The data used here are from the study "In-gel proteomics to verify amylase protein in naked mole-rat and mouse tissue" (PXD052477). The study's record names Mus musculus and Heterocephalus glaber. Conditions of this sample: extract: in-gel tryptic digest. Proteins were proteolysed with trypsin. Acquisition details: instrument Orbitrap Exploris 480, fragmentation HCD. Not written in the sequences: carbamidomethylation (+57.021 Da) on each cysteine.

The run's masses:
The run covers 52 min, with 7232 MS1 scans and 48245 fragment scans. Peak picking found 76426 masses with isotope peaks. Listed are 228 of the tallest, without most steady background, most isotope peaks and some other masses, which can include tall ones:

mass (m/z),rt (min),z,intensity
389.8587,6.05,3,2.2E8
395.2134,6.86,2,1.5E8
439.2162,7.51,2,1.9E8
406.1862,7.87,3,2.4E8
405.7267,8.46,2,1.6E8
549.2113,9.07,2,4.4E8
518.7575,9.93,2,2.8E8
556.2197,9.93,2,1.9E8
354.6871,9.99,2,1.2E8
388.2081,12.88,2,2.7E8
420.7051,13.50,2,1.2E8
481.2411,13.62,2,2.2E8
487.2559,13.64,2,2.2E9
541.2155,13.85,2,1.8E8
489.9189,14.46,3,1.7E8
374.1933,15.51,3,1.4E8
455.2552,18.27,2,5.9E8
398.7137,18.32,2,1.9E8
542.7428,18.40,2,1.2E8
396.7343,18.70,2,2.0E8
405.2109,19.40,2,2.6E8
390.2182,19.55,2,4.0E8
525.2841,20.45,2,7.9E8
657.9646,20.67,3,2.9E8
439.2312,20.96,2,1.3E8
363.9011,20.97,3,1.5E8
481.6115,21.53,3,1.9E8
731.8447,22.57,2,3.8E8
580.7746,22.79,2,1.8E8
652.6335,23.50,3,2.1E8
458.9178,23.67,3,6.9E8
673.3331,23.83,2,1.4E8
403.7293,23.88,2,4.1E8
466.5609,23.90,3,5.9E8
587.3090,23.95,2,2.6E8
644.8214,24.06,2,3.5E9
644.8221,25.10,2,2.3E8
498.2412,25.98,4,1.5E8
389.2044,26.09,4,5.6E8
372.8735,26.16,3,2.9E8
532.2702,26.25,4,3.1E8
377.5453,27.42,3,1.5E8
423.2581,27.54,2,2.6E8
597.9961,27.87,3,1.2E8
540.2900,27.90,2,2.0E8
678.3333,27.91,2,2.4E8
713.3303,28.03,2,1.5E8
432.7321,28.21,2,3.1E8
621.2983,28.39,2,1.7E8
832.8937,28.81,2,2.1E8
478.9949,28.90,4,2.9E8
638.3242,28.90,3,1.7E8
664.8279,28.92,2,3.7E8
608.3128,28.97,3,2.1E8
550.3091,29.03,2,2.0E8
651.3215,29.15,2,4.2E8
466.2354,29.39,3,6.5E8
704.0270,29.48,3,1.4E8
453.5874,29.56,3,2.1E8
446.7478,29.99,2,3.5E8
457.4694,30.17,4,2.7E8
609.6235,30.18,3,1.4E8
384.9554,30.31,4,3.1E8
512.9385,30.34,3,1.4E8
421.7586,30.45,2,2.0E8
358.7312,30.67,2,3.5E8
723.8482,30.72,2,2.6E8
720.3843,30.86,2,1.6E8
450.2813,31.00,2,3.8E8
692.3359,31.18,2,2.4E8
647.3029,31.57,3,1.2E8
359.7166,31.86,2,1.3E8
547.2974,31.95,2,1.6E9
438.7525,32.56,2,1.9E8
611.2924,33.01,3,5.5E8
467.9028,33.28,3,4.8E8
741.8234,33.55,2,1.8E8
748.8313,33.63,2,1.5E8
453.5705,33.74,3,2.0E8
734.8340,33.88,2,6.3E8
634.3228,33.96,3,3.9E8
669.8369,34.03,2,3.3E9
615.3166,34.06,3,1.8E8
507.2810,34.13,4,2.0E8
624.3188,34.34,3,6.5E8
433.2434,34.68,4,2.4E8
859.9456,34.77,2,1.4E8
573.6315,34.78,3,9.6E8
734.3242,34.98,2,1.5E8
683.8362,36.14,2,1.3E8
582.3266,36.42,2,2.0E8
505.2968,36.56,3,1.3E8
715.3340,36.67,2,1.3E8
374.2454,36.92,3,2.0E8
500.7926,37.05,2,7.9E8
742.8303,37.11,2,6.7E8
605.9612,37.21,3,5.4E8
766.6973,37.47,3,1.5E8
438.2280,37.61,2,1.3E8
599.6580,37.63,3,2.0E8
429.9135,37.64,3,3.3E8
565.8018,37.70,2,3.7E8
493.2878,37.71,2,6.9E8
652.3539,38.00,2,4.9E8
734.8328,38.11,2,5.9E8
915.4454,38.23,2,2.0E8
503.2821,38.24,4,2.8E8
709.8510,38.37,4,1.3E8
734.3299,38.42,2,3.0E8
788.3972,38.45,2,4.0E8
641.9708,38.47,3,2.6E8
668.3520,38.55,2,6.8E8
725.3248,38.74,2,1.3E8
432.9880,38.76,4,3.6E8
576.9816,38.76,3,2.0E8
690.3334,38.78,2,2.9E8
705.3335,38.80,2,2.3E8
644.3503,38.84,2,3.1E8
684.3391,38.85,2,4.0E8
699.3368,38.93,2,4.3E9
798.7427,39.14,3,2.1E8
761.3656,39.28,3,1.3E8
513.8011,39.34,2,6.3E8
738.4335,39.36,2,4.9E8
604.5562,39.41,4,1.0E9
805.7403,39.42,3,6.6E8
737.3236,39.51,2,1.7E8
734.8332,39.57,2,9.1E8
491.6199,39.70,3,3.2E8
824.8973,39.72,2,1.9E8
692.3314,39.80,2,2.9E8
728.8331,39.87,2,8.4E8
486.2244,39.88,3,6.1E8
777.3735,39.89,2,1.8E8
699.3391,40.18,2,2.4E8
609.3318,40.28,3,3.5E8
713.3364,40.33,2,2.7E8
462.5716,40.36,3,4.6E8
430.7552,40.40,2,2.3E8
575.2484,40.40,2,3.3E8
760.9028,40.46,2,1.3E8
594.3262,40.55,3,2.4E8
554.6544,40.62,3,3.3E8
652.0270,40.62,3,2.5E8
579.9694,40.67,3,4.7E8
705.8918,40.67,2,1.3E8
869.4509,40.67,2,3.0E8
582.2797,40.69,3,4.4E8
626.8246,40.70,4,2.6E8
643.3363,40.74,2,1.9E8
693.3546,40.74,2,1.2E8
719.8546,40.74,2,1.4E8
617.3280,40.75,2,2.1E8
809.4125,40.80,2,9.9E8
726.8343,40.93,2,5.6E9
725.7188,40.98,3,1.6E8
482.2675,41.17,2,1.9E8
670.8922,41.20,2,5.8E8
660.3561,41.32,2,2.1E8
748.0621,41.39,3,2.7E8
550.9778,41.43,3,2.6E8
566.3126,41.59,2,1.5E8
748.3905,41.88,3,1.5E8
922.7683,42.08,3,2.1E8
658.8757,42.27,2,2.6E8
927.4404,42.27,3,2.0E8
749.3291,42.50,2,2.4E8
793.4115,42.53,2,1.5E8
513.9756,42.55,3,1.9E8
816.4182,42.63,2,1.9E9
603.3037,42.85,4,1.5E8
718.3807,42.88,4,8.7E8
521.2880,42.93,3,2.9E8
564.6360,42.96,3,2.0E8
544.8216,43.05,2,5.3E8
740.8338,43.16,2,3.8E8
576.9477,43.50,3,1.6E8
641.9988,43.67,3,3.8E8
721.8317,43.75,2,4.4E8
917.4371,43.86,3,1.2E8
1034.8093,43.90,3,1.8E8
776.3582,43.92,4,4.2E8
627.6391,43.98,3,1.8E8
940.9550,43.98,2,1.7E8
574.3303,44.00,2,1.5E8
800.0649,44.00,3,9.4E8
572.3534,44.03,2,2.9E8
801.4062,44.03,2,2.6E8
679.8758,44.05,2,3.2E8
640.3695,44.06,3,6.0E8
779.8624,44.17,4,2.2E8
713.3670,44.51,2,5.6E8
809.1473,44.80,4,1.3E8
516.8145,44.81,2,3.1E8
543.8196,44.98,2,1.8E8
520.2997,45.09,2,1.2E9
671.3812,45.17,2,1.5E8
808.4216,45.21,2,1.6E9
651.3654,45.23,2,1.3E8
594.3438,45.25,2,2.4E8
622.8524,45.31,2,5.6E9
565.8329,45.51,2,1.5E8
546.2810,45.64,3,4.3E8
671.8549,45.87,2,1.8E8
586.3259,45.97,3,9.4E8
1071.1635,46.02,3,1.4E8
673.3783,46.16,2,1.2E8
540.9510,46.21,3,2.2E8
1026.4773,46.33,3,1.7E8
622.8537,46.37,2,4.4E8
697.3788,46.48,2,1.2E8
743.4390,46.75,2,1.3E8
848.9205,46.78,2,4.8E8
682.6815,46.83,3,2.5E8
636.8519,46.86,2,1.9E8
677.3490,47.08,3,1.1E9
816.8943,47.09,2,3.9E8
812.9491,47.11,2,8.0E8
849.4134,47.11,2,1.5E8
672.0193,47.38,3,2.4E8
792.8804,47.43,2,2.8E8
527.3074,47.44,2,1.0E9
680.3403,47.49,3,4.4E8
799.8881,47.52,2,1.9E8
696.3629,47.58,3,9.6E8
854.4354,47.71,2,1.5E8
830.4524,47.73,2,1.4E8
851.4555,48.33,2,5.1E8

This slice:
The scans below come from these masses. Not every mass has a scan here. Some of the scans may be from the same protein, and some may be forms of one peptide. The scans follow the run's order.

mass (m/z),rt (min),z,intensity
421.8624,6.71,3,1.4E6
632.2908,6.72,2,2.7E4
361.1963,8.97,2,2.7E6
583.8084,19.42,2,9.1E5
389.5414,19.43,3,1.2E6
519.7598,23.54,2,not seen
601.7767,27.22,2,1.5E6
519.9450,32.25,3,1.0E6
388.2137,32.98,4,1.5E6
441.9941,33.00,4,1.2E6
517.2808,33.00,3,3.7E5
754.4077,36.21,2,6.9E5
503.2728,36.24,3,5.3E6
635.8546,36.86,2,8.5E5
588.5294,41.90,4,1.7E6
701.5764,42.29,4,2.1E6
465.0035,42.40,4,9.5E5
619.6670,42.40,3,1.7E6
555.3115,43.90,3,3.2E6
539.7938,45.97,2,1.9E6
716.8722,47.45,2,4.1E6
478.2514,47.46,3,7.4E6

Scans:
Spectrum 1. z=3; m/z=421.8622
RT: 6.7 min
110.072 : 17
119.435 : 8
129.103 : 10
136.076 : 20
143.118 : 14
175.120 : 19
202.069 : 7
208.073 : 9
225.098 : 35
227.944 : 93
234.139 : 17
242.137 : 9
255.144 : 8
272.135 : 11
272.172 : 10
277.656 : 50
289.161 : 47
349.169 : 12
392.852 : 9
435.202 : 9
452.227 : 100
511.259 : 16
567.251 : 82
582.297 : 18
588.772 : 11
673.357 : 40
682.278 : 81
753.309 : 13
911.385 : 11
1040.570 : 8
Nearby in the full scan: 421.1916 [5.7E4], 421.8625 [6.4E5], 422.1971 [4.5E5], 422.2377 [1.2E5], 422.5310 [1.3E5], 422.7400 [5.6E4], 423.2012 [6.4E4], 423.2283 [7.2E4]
Suggested sequence: SHKSAADDYNR
Chance of being right: 0.99
Alternatives: nothing close
From: Sorting nexin-6 (Snx6, Q6P8X1, Mus musculus)
Peak labels: 452.227 -> y3 | 567.251 -> y4 | 682.278 -> y5 | 289.161 -> y2 | 225.098 -> b2 | 136.076 -> immonium Y | 175.120 -> y1 | 582.297 -> b6 | 110.072 -> immonium H | 511.259 -> b5 | 753.309 -> y6 | 349.169 -> b7 2+ | 272.135 -> y2-NH3 | 911.385 -> y8 | 588.772 -> y10 2+ | 435.202 -> y3-NH3 | 392.852 -> y10 3+

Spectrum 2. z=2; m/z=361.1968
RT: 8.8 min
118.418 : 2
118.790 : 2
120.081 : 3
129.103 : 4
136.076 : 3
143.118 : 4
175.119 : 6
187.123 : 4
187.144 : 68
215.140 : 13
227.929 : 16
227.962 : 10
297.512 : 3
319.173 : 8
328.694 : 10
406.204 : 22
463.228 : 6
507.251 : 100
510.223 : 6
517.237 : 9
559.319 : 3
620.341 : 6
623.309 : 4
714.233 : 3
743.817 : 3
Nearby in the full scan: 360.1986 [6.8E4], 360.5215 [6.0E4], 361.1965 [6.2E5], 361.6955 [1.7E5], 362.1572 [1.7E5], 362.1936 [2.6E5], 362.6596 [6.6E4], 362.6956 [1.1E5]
Suggested sequence: TLTSGSR
Chance of being right: 0.99
Alternatives: nothing close
From: BTB/POZ domain-containing protein KCTD16 (Kctd16, Q5DTY9, Mus musculus)
Peak labels: 507.251 -> y5 | 187.144 -> a2 | 406.204 -> y4 | 215.140 -> b2 | 319.173 -> y3 | 175.119 -> y1 | 620.341 -> y6

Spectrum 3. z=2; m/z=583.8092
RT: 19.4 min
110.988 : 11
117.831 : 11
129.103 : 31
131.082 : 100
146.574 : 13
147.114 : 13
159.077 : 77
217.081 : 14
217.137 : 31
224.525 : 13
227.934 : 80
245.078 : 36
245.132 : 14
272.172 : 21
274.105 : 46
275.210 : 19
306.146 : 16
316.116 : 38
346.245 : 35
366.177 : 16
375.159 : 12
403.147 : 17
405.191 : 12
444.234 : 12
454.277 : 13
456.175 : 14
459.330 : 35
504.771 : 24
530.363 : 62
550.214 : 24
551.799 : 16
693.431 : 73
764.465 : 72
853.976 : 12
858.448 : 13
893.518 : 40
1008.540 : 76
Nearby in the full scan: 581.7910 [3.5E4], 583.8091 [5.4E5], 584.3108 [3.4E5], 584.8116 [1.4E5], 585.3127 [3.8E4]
Suggested sequence: SADEAYAIAKK
Chance of being right: 0.99
Alternatives: nothing close
From: Succinate--CoA ligase [ADP-forming] subunit beta, mitochondrial (Sucla2, G5BTQ7, Heterocephalus glaber)
Peak labels: 131.082 -> a2 | 159.077 -> b2 | 1008.540 -> y9 | 693.431 -> y6 | 764.465 -> y7 | 530.363 -> y5 | 274.105 -> b3 | 893.518 -> y8 | 316.116 -> internal ADE | 245.078 -> internal DE | 346.245 -> y3 | 459.330 -> y4 | 129.103 -> y1-H2O | 504.771 -> y9 2+ | 275.210 -> y2 | 403.147 -> b4 | 306.146 -> internal AYA | 456.175 -> b5-H2O | 217.081 -> internal DE-CO | 147.114 -> y1

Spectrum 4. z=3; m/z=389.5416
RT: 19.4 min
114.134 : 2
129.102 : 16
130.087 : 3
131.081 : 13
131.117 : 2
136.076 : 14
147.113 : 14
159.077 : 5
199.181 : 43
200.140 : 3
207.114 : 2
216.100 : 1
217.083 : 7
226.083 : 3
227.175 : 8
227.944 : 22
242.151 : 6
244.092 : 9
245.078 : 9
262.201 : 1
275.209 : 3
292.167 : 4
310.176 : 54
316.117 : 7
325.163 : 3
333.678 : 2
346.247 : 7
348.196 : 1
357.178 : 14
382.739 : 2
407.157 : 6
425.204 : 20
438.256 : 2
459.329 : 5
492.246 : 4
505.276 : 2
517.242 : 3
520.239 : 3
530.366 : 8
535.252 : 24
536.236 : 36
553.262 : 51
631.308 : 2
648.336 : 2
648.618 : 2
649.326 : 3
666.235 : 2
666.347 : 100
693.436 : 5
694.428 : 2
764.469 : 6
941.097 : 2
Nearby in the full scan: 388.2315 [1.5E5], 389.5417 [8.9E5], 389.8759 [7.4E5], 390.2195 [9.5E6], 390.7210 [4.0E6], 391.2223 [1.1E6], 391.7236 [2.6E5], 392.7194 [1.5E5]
Same neutral mass as scan 3, at another charge and at about the same time. Shared peaks include scan 3's b2, y1, y2, y3, y4, y5, y6 and y7.
Suggested sequence: SADEAYAIAKK
Chance of being right: 0.99
Alternatives: nothing close
From: Succinate--CoA ligase [ADP-forming] subunit beta, mitochondrial (Sucla2, G5BTQ7, Heterocephalus glaber)
Peak labels: 129.102 -> y1-H2O | 136.076 -> immonium Y | 147.113 -> y1 | 131.081 -> a2 | 530.366 -> y5 | 346.247 -> y3 | 764.469 -> y7 | 693.436 -> y6 | 459.329 -> y4 | 159.077 -> b2 | 130.087 -> y1-NH3 | 275.209 -> y2 | 438.256 -> y8-H2O 2+ | 382.739 -> y7 2+

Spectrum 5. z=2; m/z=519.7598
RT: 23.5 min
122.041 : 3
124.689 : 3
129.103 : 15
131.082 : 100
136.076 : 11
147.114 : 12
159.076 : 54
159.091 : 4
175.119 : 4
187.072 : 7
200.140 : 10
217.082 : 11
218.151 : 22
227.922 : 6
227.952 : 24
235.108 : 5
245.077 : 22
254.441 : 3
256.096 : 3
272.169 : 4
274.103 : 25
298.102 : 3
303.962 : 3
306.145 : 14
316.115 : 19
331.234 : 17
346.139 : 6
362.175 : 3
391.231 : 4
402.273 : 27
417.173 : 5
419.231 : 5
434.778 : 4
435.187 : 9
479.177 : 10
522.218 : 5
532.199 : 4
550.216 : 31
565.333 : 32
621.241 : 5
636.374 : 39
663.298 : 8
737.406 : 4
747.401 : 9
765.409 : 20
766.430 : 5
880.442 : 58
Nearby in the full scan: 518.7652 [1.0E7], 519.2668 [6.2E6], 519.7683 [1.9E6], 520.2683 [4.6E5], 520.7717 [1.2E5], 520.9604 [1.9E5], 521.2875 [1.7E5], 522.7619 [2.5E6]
Against scan 4, this peptide measures about 128.10 Da lighter. Shared peaks include that scan's b2 and y1. Shifted by that mass: that scan's y3 to 218.151 (y2 here), y4 to 331.234 (y3 here), y5 to 402.273 (y4 here), y6 to 565.333 (y5 here), y7 to 636.374 (y6 here).
Suggested sequence: SADEAYAIAK
Chance of being right: 0.99
Alternatives: nothing close
From: Succinate--CoA ligase [ADP-forming] subunit beta, mitochondrial (Sucla2, G5BTQ7, Heterocephalus glaber)
Peak labels: 131.082 -> a2 | 880.442 -> y8 | 159.076 -> b2 | 636.374 -> y6 | 565.333 -> y5 | 402.273 -> y4 | 274.103 -> b3 | 245.077 -> internal DE | 218.151 -> y2 | 765.409 -> y7 | 316.115 -> internal ADE | 331.234 -> y3 | 129.103 -> y1-H2O | 306.145 -> internal AYA | 147.114 -> y1 | 217.082 -> internal DE-CO | 136.076 -> immonium Y | 479.177 -> internal DEAY | 200.140 -> y2-H2O | 435.187 -> internal EAYA | 747.401 -> y7-H2O | 187.072 -> internal AD | 235.108 -> internal AY | 419.231 -> internal AYAI | 298.102 -> internal ADE-H2O | 256.096 -> b3-H2O

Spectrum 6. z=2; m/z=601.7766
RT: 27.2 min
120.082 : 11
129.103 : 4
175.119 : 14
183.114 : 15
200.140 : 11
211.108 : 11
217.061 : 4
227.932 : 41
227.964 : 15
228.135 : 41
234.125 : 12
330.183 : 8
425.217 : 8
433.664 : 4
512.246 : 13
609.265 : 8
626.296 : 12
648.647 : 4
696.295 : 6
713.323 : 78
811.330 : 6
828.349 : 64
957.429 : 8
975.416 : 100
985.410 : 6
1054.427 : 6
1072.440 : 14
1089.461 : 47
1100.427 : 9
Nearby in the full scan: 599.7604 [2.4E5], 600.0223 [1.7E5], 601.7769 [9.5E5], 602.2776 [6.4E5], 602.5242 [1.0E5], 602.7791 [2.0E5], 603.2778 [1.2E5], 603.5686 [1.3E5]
Suggested sequence: INFDSNSSYR
Chance of being right: 0.99
Alternatives: nothing close
From: Succinate--CoA ligase [ADP-forming] subunit beta, mitochondrial (Sucla2, G5BTQ7, Heterocephalus glaber)
Peak labels: 975.416 -> y8 | 713.323 -> y6 | 828.349 -> y7 | 1089.461 -> y9 | 228.135 -> b2 | 1072.440 -> y9-NH3 | 175.119 -> y1 | 512.246 -> y4 | 626.296 -> y5 | 120.082 -> immonium F | 211.108 -> b2-NH3 | 200.140 -> a2 | 425.217 -> y3 | 609.265 -> y5-NH3 | 811.330 -> y7-NH3 | 696.295 -> y6-NH3

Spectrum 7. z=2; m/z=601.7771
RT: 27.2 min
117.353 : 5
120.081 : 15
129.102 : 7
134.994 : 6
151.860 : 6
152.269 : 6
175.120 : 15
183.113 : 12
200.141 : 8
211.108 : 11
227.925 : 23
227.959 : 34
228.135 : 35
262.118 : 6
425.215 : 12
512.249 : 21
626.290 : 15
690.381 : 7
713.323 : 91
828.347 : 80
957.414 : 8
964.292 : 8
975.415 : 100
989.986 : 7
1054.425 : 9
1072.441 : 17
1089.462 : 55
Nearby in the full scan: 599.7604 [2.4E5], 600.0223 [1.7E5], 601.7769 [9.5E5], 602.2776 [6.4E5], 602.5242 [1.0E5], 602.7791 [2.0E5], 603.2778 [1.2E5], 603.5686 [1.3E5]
The same precursor as scan 6 and at about the same time. Shared peaks include that scan's y1, y3, y4, y5, y6, y7, y8 and y9.
Suggested sequence: INFDSNSSYR
Chance of being right: 0.99
Alternatives: nothing close
From: Succinate--CoA ligase [ADP-forming] subunit beta, mitochondrial (Sucla2, G5BTQ7, Heterocephalus glaber)
Peak labels: 975.415 -> y8 | 713.323 -> y6 | 828.347 -> y7 | 1089.462 -> y9 | 228.135 -> b2 | 512.249 -> y4 | 1072.441 -> y9-NH3 | 175.120 -> y1 | 120.081 -> immonium F | 626.290 -> y5 | 425.215 -> y3 | 211.108 -> b2-NH3 | 957.414 -> y8-H2O | 200.141 -> a2 | 262.118 -> internal NF

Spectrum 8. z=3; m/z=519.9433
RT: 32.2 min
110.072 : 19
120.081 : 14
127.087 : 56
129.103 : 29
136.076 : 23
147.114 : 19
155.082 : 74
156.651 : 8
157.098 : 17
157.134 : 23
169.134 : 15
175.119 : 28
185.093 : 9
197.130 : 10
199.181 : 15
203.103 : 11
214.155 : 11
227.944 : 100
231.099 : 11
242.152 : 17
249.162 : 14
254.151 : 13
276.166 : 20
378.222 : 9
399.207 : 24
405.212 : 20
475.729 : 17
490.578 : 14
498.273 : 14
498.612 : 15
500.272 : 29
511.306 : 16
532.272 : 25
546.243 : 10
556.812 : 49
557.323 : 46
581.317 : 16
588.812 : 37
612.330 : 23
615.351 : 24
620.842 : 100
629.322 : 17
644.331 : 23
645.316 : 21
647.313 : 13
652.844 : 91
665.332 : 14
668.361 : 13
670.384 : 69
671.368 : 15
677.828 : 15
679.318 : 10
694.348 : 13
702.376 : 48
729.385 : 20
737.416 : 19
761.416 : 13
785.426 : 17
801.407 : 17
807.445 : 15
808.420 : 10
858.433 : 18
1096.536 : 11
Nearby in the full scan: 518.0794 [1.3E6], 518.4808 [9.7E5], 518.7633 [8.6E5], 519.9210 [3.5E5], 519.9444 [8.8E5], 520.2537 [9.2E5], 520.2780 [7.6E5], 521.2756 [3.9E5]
Suggested sequence: GPVQLIQQSEM(ox)RR
Chance of being right: 0.85
Alternatives: something else (0.15)
From: BTB/POZ domain-containing protein KCTD16 (Kctd16, Q5DTY9, Mus musculus)
Peak labels: 620.842 -> y10-CH4SO 2+ | 652.844 -> y10 2+ | 155.082 -> b2 | 127.087 -> a2 | 556.812 -> y9-CH4SO 2+ | 702.376 -> y11 2+ | 588.812 -> y9 2+ | 500.272 -> y8-CH4SO 2+ | 175.119 -> y1 | 532.272 -> y8 2+ | 644.331 -> y10-NH3 2+ | 475.729 -> y7 2+ | 498.612 -> p-CH4SO 3+ | 254.151 -> b3
Probable second peptide in the scan: SPEFTHENPLETR (3+), giving 185.093 -> b2 | 276.166 -> y2 | 405.212 -> y3 | 615.351 -> y5 | 858.433 -> y7 | 1096.536 -> y9

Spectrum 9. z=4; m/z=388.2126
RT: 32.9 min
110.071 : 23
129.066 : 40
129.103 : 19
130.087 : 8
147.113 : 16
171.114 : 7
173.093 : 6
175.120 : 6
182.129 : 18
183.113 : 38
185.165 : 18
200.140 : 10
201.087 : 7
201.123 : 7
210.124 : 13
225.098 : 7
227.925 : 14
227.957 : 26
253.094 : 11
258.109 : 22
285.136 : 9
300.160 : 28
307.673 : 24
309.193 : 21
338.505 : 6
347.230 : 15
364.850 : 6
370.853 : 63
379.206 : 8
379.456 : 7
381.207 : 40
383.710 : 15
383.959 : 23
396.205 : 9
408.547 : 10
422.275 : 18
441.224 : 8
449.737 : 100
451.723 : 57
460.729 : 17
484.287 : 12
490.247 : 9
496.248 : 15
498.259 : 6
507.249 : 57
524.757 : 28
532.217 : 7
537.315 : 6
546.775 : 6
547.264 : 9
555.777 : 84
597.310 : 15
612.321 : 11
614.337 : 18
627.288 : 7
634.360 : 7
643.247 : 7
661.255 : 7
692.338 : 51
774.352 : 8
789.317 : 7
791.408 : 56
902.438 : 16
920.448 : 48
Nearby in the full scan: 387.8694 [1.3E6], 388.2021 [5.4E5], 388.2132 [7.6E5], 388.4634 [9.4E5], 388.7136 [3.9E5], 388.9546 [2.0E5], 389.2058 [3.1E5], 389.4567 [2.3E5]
Suggested sequence: QVVLPDHFPERGR
Chance of being right: 0.99
Alternatives: nothing close
From: BTB/POZ domain-containing protein KCTD16 (Kctd16, Q5DTY9, Mus musculus)
Peak labels: 449.737 -> y7 2+ | 555.777 -> y9 2+ | 370.853 -> y9 3+ | 507.249 -> y8 2+ | 381.207 -> y6 2+ | 300.160 -> y7 3+ | 307.673 -> y5 2+ | 110.071 -> immonium H | 383.959 -> p-NH3 4+ | 309.193 -> b3-H2O | 422.275 -> b4-H2O | 614.337 -> y5 | 597.310 -> y5-NH3 | 383.710 -> p-H2O 4+ | 210.124 -> b2-H2O | 253.094 -> internal DH | 612.321 -> y10 2+ | 408.547 -> y10 3+ | 200.140 -> a2 | 285.136 -> internal HF | 547.264 -> y9-NH3 2+ | 130.087 -> y3 3+ | 441.224 -> y7-NH3 2+ | 225.098 -> internal DH-CO | 634.360 -> b6-H2O | 546.775 -> y9-H2O 2+ | 338.505 -> y8 3+ | 175.120 -> y1

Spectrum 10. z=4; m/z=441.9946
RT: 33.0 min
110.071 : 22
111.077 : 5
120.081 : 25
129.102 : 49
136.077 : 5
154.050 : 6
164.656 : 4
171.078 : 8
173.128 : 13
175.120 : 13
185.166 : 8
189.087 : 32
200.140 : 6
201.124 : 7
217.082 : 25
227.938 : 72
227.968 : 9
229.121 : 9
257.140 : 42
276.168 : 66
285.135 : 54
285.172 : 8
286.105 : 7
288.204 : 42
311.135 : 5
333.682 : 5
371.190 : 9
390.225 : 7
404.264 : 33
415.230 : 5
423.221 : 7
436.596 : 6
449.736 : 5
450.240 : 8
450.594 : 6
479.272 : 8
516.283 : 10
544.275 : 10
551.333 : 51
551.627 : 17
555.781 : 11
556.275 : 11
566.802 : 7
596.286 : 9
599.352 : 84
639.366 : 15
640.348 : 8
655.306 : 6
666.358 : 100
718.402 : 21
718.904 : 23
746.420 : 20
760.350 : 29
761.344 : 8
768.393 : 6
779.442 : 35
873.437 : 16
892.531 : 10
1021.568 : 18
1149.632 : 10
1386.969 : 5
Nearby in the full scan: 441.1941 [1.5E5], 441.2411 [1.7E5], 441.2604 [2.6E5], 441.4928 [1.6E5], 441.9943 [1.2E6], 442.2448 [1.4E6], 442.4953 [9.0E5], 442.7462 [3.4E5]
Suggested sequence: ISESAKQELIDFKTR
Chance of being right: 0.99
Alternatives: nothing close
From: Sorting nexin-6 (Snx6, Q6P8X1, Mus musculus)
Peak labels: 666.358 -> y5 | 276.168 -> y2 | 551.333 -> y4 | 779.442 -> y6 | 404.264 -> y3 | 120.081 -> immonium F | 718.904 -> y12 2+ M+1 | 718.402 -> y12 2+ | 1021.568 -> y8 | 873.437 -> b8 | 639.366 -> y10 2+ | 175.120 -> y1 | 173.128 -> a2 | 1149.632 -> y9 | 892.531 -> y7 | 479.272 -> y12 3+ | 566.802 -> y9-NH3 2+ | 201.124 -> b2 | 390.225 -> y6 2+ | 333.682 -> y5 2+ | 415.230 -> internal SAKQ

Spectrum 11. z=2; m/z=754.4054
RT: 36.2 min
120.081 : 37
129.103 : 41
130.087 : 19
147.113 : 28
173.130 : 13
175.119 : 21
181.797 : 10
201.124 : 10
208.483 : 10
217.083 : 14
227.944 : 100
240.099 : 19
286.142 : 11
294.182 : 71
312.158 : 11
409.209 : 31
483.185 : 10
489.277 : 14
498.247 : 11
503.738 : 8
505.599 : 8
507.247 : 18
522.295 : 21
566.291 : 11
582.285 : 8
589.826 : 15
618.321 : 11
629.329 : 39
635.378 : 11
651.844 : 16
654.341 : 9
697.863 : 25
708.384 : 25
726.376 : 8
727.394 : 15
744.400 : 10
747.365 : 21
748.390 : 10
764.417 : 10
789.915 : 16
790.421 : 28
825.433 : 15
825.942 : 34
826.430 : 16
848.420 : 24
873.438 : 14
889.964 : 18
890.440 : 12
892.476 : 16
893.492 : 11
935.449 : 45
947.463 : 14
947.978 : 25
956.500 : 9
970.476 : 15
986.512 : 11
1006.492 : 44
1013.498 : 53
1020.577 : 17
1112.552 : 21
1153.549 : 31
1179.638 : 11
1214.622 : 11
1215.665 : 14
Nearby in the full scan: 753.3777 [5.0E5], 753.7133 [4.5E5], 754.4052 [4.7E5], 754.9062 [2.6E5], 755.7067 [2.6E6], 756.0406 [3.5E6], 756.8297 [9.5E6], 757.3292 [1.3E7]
Relative to scan 10, the neutral mass is about 257.15 Da lighter. The peaks in common include scan 10's b2 and b8. Shifted by that mass: scan 10's y3 to 147.113 (y1 here), y4 to 294.182 (y2 here), y5 to 409.209 (y3 here), y6 to 522.295 (y4 here), y7 to 635.378 (y5 here).
Suggested sequence: ISESAKQELIDFK
Chance of being right: 0.99
Alternatives: nothing close
From: Sorting nexin-6 (Snx6, Q6P8X1, Mus musculus)
Peak labels: 294.182 -> y2 | 129.103 -> y1-H2O | 120.081 -> immonium F | 409.209 -> y3 | 147.113 -> y1 | 697.863 -> y12 2+ | 522.295 -> y4 | 130.087 -> y1-NH3 | 1020.577 -> y8 | 892.476 -> y7 | 589.826 -> y10 2+ | 873.438 -> b8 | 173.130 -> a2 | 1214.622 -> b11 | 635.378 -> y5 | 986.512 -> b9 | 312.158 -> b3-H2O | 201.124 -> b2 | 744.400 -> b7 | 764.417 -> y6 | 654.341 -> y11 2+ | 726.376 -> b7-H2O

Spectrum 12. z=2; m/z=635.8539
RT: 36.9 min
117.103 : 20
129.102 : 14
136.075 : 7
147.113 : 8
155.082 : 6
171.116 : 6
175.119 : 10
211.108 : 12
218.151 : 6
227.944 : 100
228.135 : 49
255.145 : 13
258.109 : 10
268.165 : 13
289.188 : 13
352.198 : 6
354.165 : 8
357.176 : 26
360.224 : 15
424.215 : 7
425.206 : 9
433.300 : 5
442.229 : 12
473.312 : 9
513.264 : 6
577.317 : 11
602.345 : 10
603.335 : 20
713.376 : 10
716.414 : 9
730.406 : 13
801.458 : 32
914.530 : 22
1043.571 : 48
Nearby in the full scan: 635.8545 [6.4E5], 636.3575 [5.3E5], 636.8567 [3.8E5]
Suggested sequence: VQELAQELAAAK
Chance of being right: 0.99
Alternatives: nothing close
From: Peroxisomal membrane protein PEX14 (Pex14, A0AAX6Q1C5, Heterocephalus glaber)
Peak labels: 228.135 -> b2 | 1043.571 -> y10 | 801.458 -> y8 | 357.176 -> b3 | 914.530 -> y9 | 360.224 -> y4 | 129.102 -> y1-H2O | 730.406 -> y7 | 289.188 -> y3 | 211.108 -> b2-NH3 | 442.229 -> internal QELA | 577.317 -> y11-H2O 2+ | 713.376 -> y7-NH3 | 258.109 -> internal QE | 602.345 -> y6 | 473.312 -> y5 | 147.113 -> y1 | 218.151 -> y2

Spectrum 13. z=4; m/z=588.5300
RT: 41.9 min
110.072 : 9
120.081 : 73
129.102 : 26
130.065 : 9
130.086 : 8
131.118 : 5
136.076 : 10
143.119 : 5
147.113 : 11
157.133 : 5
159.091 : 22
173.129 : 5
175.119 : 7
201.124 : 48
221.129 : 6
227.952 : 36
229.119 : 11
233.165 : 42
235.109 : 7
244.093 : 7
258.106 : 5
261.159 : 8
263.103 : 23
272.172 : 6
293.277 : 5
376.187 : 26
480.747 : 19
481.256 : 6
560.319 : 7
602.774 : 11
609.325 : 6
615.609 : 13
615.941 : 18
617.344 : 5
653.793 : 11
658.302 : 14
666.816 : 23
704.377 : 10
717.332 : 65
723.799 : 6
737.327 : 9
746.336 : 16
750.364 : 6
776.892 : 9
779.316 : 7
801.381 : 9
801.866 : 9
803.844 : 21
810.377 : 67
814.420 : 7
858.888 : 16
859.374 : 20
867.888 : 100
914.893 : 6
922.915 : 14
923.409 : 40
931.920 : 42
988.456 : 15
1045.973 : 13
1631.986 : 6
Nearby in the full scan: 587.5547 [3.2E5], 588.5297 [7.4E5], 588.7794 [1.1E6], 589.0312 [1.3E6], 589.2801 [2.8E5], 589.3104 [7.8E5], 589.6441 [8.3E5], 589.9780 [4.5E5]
Suggested sequence: IFDLQDWTQEDERDRDAAK
Chance of being right: 0.99
Alternatives: nothing close
From: Succinate--CoA ligase [ADP-forming] subunit beta, mitochondrial (Sucla2, G5BTQ7, Heterocephalus glaber)
Peak labels: 867.888 -> y14 2+ | 120.081 -> immonium F | 810.377 -> y13 2+ | 717.332 -> y12 2+ | 201.124 -> y2-NH3 | 233.165 -> a2 | 931.920 -> y15 2+ | 923.409 -> y15-NH3 2+ | 376.187 -> b3 | 129.102 -> y1-H2O | 666.816 -> y11 2+ | 263.103 -> internal FD | 159.091 -> immonium W | 859.374 -> y14-NH3 2+ | 480.747 -> y8 2+ | 858.888 -> y14-H2O 2+ | 988.456 -> y16 2+ | 922.915 -> y15-H2O 2+ | 658.302 -> y11-NH3 2+ | 1045.973 -> y17 2+ | 229.119 -> internal DL | 602.774 -> y10 2+ | 147.113 -> y1 | 801.381 -> y13-H2O 2+ | 801.866 -> y13-NH3 2+ | 261.159 -> b2 | 130.086 -> y1-NH3 | 814.420 -> y7-NH3 | 235.109 -> internal FD-CO | 560.319 -> y5 | 244.093 -> internal QD

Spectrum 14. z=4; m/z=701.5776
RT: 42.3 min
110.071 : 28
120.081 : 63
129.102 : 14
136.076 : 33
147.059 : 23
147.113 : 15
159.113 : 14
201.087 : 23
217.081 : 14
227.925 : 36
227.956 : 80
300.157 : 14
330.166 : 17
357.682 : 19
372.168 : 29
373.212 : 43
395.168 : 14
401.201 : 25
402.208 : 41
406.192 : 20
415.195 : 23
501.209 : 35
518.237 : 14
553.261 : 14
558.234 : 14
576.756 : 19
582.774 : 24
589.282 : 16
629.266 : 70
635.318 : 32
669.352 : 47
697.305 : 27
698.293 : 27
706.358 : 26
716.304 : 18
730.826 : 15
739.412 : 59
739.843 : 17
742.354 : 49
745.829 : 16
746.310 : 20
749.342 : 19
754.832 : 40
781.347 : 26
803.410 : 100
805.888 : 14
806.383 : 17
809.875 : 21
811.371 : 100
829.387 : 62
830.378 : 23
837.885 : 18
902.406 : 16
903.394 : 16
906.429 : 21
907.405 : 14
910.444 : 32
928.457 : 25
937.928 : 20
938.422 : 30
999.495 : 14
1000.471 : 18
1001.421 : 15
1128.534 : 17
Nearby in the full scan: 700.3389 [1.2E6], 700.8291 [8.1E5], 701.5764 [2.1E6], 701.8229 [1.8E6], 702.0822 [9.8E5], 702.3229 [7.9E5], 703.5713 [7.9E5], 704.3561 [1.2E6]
Suggested sequence: no peptide assigned

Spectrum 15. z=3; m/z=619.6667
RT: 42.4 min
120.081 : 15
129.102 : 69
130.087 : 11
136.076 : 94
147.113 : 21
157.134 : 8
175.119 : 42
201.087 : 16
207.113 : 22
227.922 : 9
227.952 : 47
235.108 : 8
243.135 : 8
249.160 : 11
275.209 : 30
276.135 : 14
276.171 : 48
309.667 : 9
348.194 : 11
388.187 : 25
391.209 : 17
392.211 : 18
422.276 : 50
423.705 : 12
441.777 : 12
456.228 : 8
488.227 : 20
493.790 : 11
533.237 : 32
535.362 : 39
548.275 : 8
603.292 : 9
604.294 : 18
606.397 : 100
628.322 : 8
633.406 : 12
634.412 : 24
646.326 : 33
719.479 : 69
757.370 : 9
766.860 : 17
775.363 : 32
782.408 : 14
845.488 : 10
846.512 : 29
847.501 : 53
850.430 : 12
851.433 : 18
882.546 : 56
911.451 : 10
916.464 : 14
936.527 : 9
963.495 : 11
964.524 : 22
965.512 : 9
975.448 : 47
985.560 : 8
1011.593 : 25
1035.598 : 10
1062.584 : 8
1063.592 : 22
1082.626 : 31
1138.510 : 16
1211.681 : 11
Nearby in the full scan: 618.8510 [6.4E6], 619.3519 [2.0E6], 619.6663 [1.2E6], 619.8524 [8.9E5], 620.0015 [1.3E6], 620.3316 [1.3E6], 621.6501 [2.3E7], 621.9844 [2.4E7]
Suggested sequence: M(ox)KQELEAEYLAIFKK
Chance of being right: 0.99
Alternatives: nothing close
From: Sorting nexin-6 (Snx6, Q6P8X1, Mus musculus) (or a close relative)
Peak labels: 606.397 -> y5 | 136.076 -> immonium Y | 719.479 -> y6 | 129.102 -> y1-H2O | 882.546 -> y7 | 422.276 -> y3 | 276.171 -> internal FK | 975.448 -> b8 | 535.362 -> y4 | 646.326 -> b5 | 533.237 -> b4 | 775.363 -> b6 | 1082.626 -> y9 | 275.209 -> y2 | 388.187 -> b6 2+ | 1011.593 -> y8 | 147.113 -> y1 | 488.227 -> b8 2+ | 201.087 -> internal EA | 1138.510 -> b9 | 120.081 -> immonium F | 276.135 -> b2 | 782.408 -> b7-CH4SO | 423.705 -> b7 2+ | 441.777 -> y7 2+ | 348.194 -> internal YLA | 130.087 -> y1-NH3 | 1211.681 -> y10 | 911.451 -> b8-CH4SO | 243.135 -> internal EL
Probable second peptide in the scan: SFRPDFVLVR (2+), giving 175.119 -> y1 | 235.108 -> b2 | 391.209 -> b3 | 603.292 -> b5 | 633.406 -> y5 | 845.488 -> y7

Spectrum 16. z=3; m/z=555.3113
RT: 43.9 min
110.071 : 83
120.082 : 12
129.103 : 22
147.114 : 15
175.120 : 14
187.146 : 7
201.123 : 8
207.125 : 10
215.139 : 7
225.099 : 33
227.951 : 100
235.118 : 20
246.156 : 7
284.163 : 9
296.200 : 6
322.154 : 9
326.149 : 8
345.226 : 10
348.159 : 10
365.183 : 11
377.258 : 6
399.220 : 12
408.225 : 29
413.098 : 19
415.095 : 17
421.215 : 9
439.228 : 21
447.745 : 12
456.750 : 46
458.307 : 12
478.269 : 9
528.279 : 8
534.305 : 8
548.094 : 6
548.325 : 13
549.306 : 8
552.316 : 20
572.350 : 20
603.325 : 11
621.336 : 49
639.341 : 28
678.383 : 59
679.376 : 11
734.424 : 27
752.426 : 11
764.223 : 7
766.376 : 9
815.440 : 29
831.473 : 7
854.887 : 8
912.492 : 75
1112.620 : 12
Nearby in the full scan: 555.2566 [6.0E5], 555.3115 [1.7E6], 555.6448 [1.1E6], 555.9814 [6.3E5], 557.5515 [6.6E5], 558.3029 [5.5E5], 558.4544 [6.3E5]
Suggested sequence: HSTLISIPHSLLW(diox)K
Chance of being right: 0.90
Alternatives: nothing close
From: BTB/POZ domain-containing protein KCTD16 (Kctd16, Q5DTY9, Mus musculus)
Peak labels: 110.071 -> immonium H | 912.492 -> y7 | 678.383 -> y5 | 621.336 -> b6-H2O | 456.750 -> y7 2+ | 225.099 -> b2 | 815.440 -> y6 | 408.225 -> y6 2+ | 639.341 -> b6 | 734.424 -> b7-H2O | 129.103 -> y1-H2O | 439.228 -> b4 | 552.316 -> b5 | 235.118 -> internal PH | 147.114 -> y1 | 399.220 -> y6-H2O 2+ | 447.745 -> y7-H2O 2+ | 1112.620 -> y9 | 752.426 -> b7 | 365.183 -> y2 | 207.125 -> internal PH-CO | 348.159 -> y2-NH3 | 478.269 -> y3 | 322.154 -> internal PHS | 421.215 -> b4-H2O | 528.279 -> b10-H2O 2+ | 549.306 -> p-H2O 3+ | 326.149 -> b3 | 534.305 -> b5-H2O | 201.123 -> internal IS | 831.473 -> b8-H2O | 187.146 -> internal TL-CO | 215.139 -> internal TL

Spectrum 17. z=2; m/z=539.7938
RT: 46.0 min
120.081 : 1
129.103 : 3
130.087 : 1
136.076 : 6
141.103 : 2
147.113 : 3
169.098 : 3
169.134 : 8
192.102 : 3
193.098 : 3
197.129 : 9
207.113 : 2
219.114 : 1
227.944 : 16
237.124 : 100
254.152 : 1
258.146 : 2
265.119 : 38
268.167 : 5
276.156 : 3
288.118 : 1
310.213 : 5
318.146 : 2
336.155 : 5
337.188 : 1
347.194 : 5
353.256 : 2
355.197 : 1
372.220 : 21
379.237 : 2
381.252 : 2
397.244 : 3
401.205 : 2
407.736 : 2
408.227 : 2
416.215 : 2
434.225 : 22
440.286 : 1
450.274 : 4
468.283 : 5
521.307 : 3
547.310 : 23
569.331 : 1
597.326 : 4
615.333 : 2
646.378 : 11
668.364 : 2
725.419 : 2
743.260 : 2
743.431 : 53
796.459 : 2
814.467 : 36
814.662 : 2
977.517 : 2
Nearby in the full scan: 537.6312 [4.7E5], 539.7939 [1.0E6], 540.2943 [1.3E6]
Suggested sequence: TYLKPDVDK
Chance of being right: 0.75
Alternatives: something else (0.25)
From: Double C2-like domain-containing protein beta (Doc2b, P70169, Mus musculus), if the peptide is right
Peak labels: 237.124 -> a2 | 265.119 -> b2 | 814.467 -> y7 | 136.076 -> immonium Y | 147.113 -> y1 | 129.103 -> y1-H2O | 407.736 -> y7 2+ | 796.459 -> y7-H2O | 977.517 -> y8 | 130.087 -> y1-NH3

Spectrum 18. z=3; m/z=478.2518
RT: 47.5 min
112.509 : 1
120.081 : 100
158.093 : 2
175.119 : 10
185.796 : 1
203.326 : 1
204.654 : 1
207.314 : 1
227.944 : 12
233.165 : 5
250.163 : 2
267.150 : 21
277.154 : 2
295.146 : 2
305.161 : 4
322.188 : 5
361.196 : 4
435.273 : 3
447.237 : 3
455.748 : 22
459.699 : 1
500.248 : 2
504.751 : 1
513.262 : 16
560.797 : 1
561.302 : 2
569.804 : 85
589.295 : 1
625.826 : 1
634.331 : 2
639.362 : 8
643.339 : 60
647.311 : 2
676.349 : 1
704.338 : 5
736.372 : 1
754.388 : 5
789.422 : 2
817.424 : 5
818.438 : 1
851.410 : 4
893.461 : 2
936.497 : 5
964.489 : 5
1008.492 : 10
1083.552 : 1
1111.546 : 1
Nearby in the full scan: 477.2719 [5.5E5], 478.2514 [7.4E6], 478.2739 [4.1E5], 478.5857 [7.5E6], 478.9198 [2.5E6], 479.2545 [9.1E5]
Suggested sequence: FFIDRDGFLFR
Chance of being right: 0.95
Alternatives: nothing close
From: BTB/POZ domain-containing protein KCTD16 (Kctd16, Q5DTY9, Mus musculus) (or a close relative)
Peak labels: 120.081 -> immonium F | 569.804 -> y9 2+ | 643.339 -> y10 2+ | 455.748 -> y7 2+ | 267.150 -> a2 | 513.262 -> y8 2+ | 175.119 -> y1 | 1008.492 -> y8-NH3 | 639.362 -> y5 | 322.188 -> y2 | 754.388 -> y6 | 851.410 -> b7 | 305.161 -> y2-NH3 | 435.273 -> y3 | 447.237 -> y7-NH3 2+ | 158.093 -> y1-NH3 | 500.248 -> internal IDRD | 634.331 -> y10-H2O 2+ | 295.146 -> b2 | 561.302 -> y9-H2O 2+ M+1 | 893.461 -> y7-NH3 | 504.751 -> y8-NH3 2+ | 560.797 -> y9-H2O 2+ | 736.372 -> y6-H2O

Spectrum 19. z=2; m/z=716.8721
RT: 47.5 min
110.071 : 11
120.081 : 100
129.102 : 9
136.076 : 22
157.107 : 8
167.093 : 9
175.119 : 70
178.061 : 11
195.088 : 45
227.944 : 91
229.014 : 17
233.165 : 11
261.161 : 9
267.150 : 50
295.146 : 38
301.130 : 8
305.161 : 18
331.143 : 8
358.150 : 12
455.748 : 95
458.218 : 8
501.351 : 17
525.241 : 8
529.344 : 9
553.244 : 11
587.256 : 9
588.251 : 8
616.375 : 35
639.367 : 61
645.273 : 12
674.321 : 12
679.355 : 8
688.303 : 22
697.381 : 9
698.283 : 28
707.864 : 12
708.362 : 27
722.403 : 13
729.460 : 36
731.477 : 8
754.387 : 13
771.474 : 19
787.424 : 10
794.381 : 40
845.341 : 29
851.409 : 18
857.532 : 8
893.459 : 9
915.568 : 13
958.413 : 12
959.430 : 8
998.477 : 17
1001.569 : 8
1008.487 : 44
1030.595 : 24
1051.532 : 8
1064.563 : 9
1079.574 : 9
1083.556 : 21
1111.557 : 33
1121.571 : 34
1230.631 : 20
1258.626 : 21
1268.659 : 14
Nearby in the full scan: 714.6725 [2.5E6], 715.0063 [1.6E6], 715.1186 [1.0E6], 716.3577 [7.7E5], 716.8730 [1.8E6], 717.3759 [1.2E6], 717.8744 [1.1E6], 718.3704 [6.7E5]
Same neutral mass as scan 18, at another charge and at about the same time. The peaks in common include scan 18's b2, b7, y1, y5, y6 and y7 2+.
Suggested sequence: FFIDRDGFLFR
Chance of being right: 0.95
Alternatives: nothing close
From: BTB/POZ domain-containing protein KCTD16 (Kctd16, Q5DTY9, Mus musculus) (or a close relative)
Peak labels: 120.081 -> immonium F | 455.748 -> y7 2+ | 175.119 -> y1 | 639.367 -> y5 | 267.150 -> a2 | 1008.487 -> y8-NH3 | 794.381 -> b6 | 295.146 -> b2 | 1121.571 -> y9-NH3 | 1111.557 -> b9 | 708.362 -> p-NH3 2+ | 1258.626 -> b10 | 1083.556 -> a9 | 1230.631 -> a10 | 851.409 -> b7 | 305.161 -> y2-NH3 | 998.477 -> b8 | 1268.659 -> y10-NH3 | 754.387 -> y6 | 707.864 -> p-H2O 2+ | 233.165 -> internal FI-CO | 893.459 -> y7-NH3 | 261.161 -> internal FI | 679.355 -> b5 | 157.107 -> y1-H2O

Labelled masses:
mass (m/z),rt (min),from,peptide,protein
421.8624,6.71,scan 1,SHKSAADDYNR,Snx6
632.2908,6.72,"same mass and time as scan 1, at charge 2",SHKSAADDYNR,Snx6
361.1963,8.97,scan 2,TLTSGSR,Kctd16
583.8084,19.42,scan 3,SADEAYAIAKK,Sucla2
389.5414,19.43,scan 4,SADEAYAIAKK,Sucla2
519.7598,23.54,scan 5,SADEAYAIAK,Sucla2
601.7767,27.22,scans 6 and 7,INFDSNSSYR,Sucla2
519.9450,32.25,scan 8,GPVQLIQQSEM(ox)RR,Kctd16
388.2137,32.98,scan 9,QVVLPDHFPERGR,Kctd16
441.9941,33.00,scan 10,ISESAKQELIDFKTR,Snx6
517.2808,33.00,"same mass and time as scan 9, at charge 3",QVVLPDHFPERGR,Kctd16
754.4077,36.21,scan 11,ISESAKQELIDFK,Snx6
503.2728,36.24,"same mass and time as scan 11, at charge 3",ISESAKQELIDFK,Snx6
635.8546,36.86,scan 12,VQELAQELAAAK,Pex14
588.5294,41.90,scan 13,IFDLQDWTQEDERDRDAAK,Sucla2
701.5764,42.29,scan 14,unlabelled,-
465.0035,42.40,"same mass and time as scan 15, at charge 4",M(ox)KQELEAEYLAIFKK,Snx6 (or a close relative)
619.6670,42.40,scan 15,M(ox)KQELEAEYLAIFKK,Snx6 (or a close relative)
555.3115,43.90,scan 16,HSTLISIPHSLLW(diox)K,Kctd16
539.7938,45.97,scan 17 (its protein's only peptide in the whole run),TYLKPDVDK (uncertain),"Doc2b, if the peptide is right (rests on one peptide)"
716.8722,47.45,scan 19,FFIDRDGFLFR,Kctd16 (or a close relative)
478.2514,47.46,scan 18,FFIDRDGFLFR,Kctd16 (or a close relative)

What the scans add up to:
- Scans 1, 10, 11 and 15: 4 peptides of Sorting nexin-6 (Snx6, Q6P8X1, Mus musculus). These scans cover residues 125-139, 237-247 and 354-368 of its 406 residues. 1 of the peptides could also come from a close relative.
- Scans 2, 8, 9, 16, 18 and 19: 5 peptides of BTB/POZ domain-containing protein KCTD16 (Kctd16, Q5DTY9, Mus musculus). These scans cover residues 40-53, 73-83, 93-105, 348-360 and 367-373 of its 427 residues. 1 of the peptides could also come from a close relative.
- Scans 3, 4, 5, 6, 7 and 13: 4 peptides of Succinate--CoA ligase [ADP-forming] subunit beta, mitochondrial (Sucla2, G5BTQ7, Heterocephalus glaber). These scans cover residues 79-89, 275-284 and 288-306 of its 463 residues.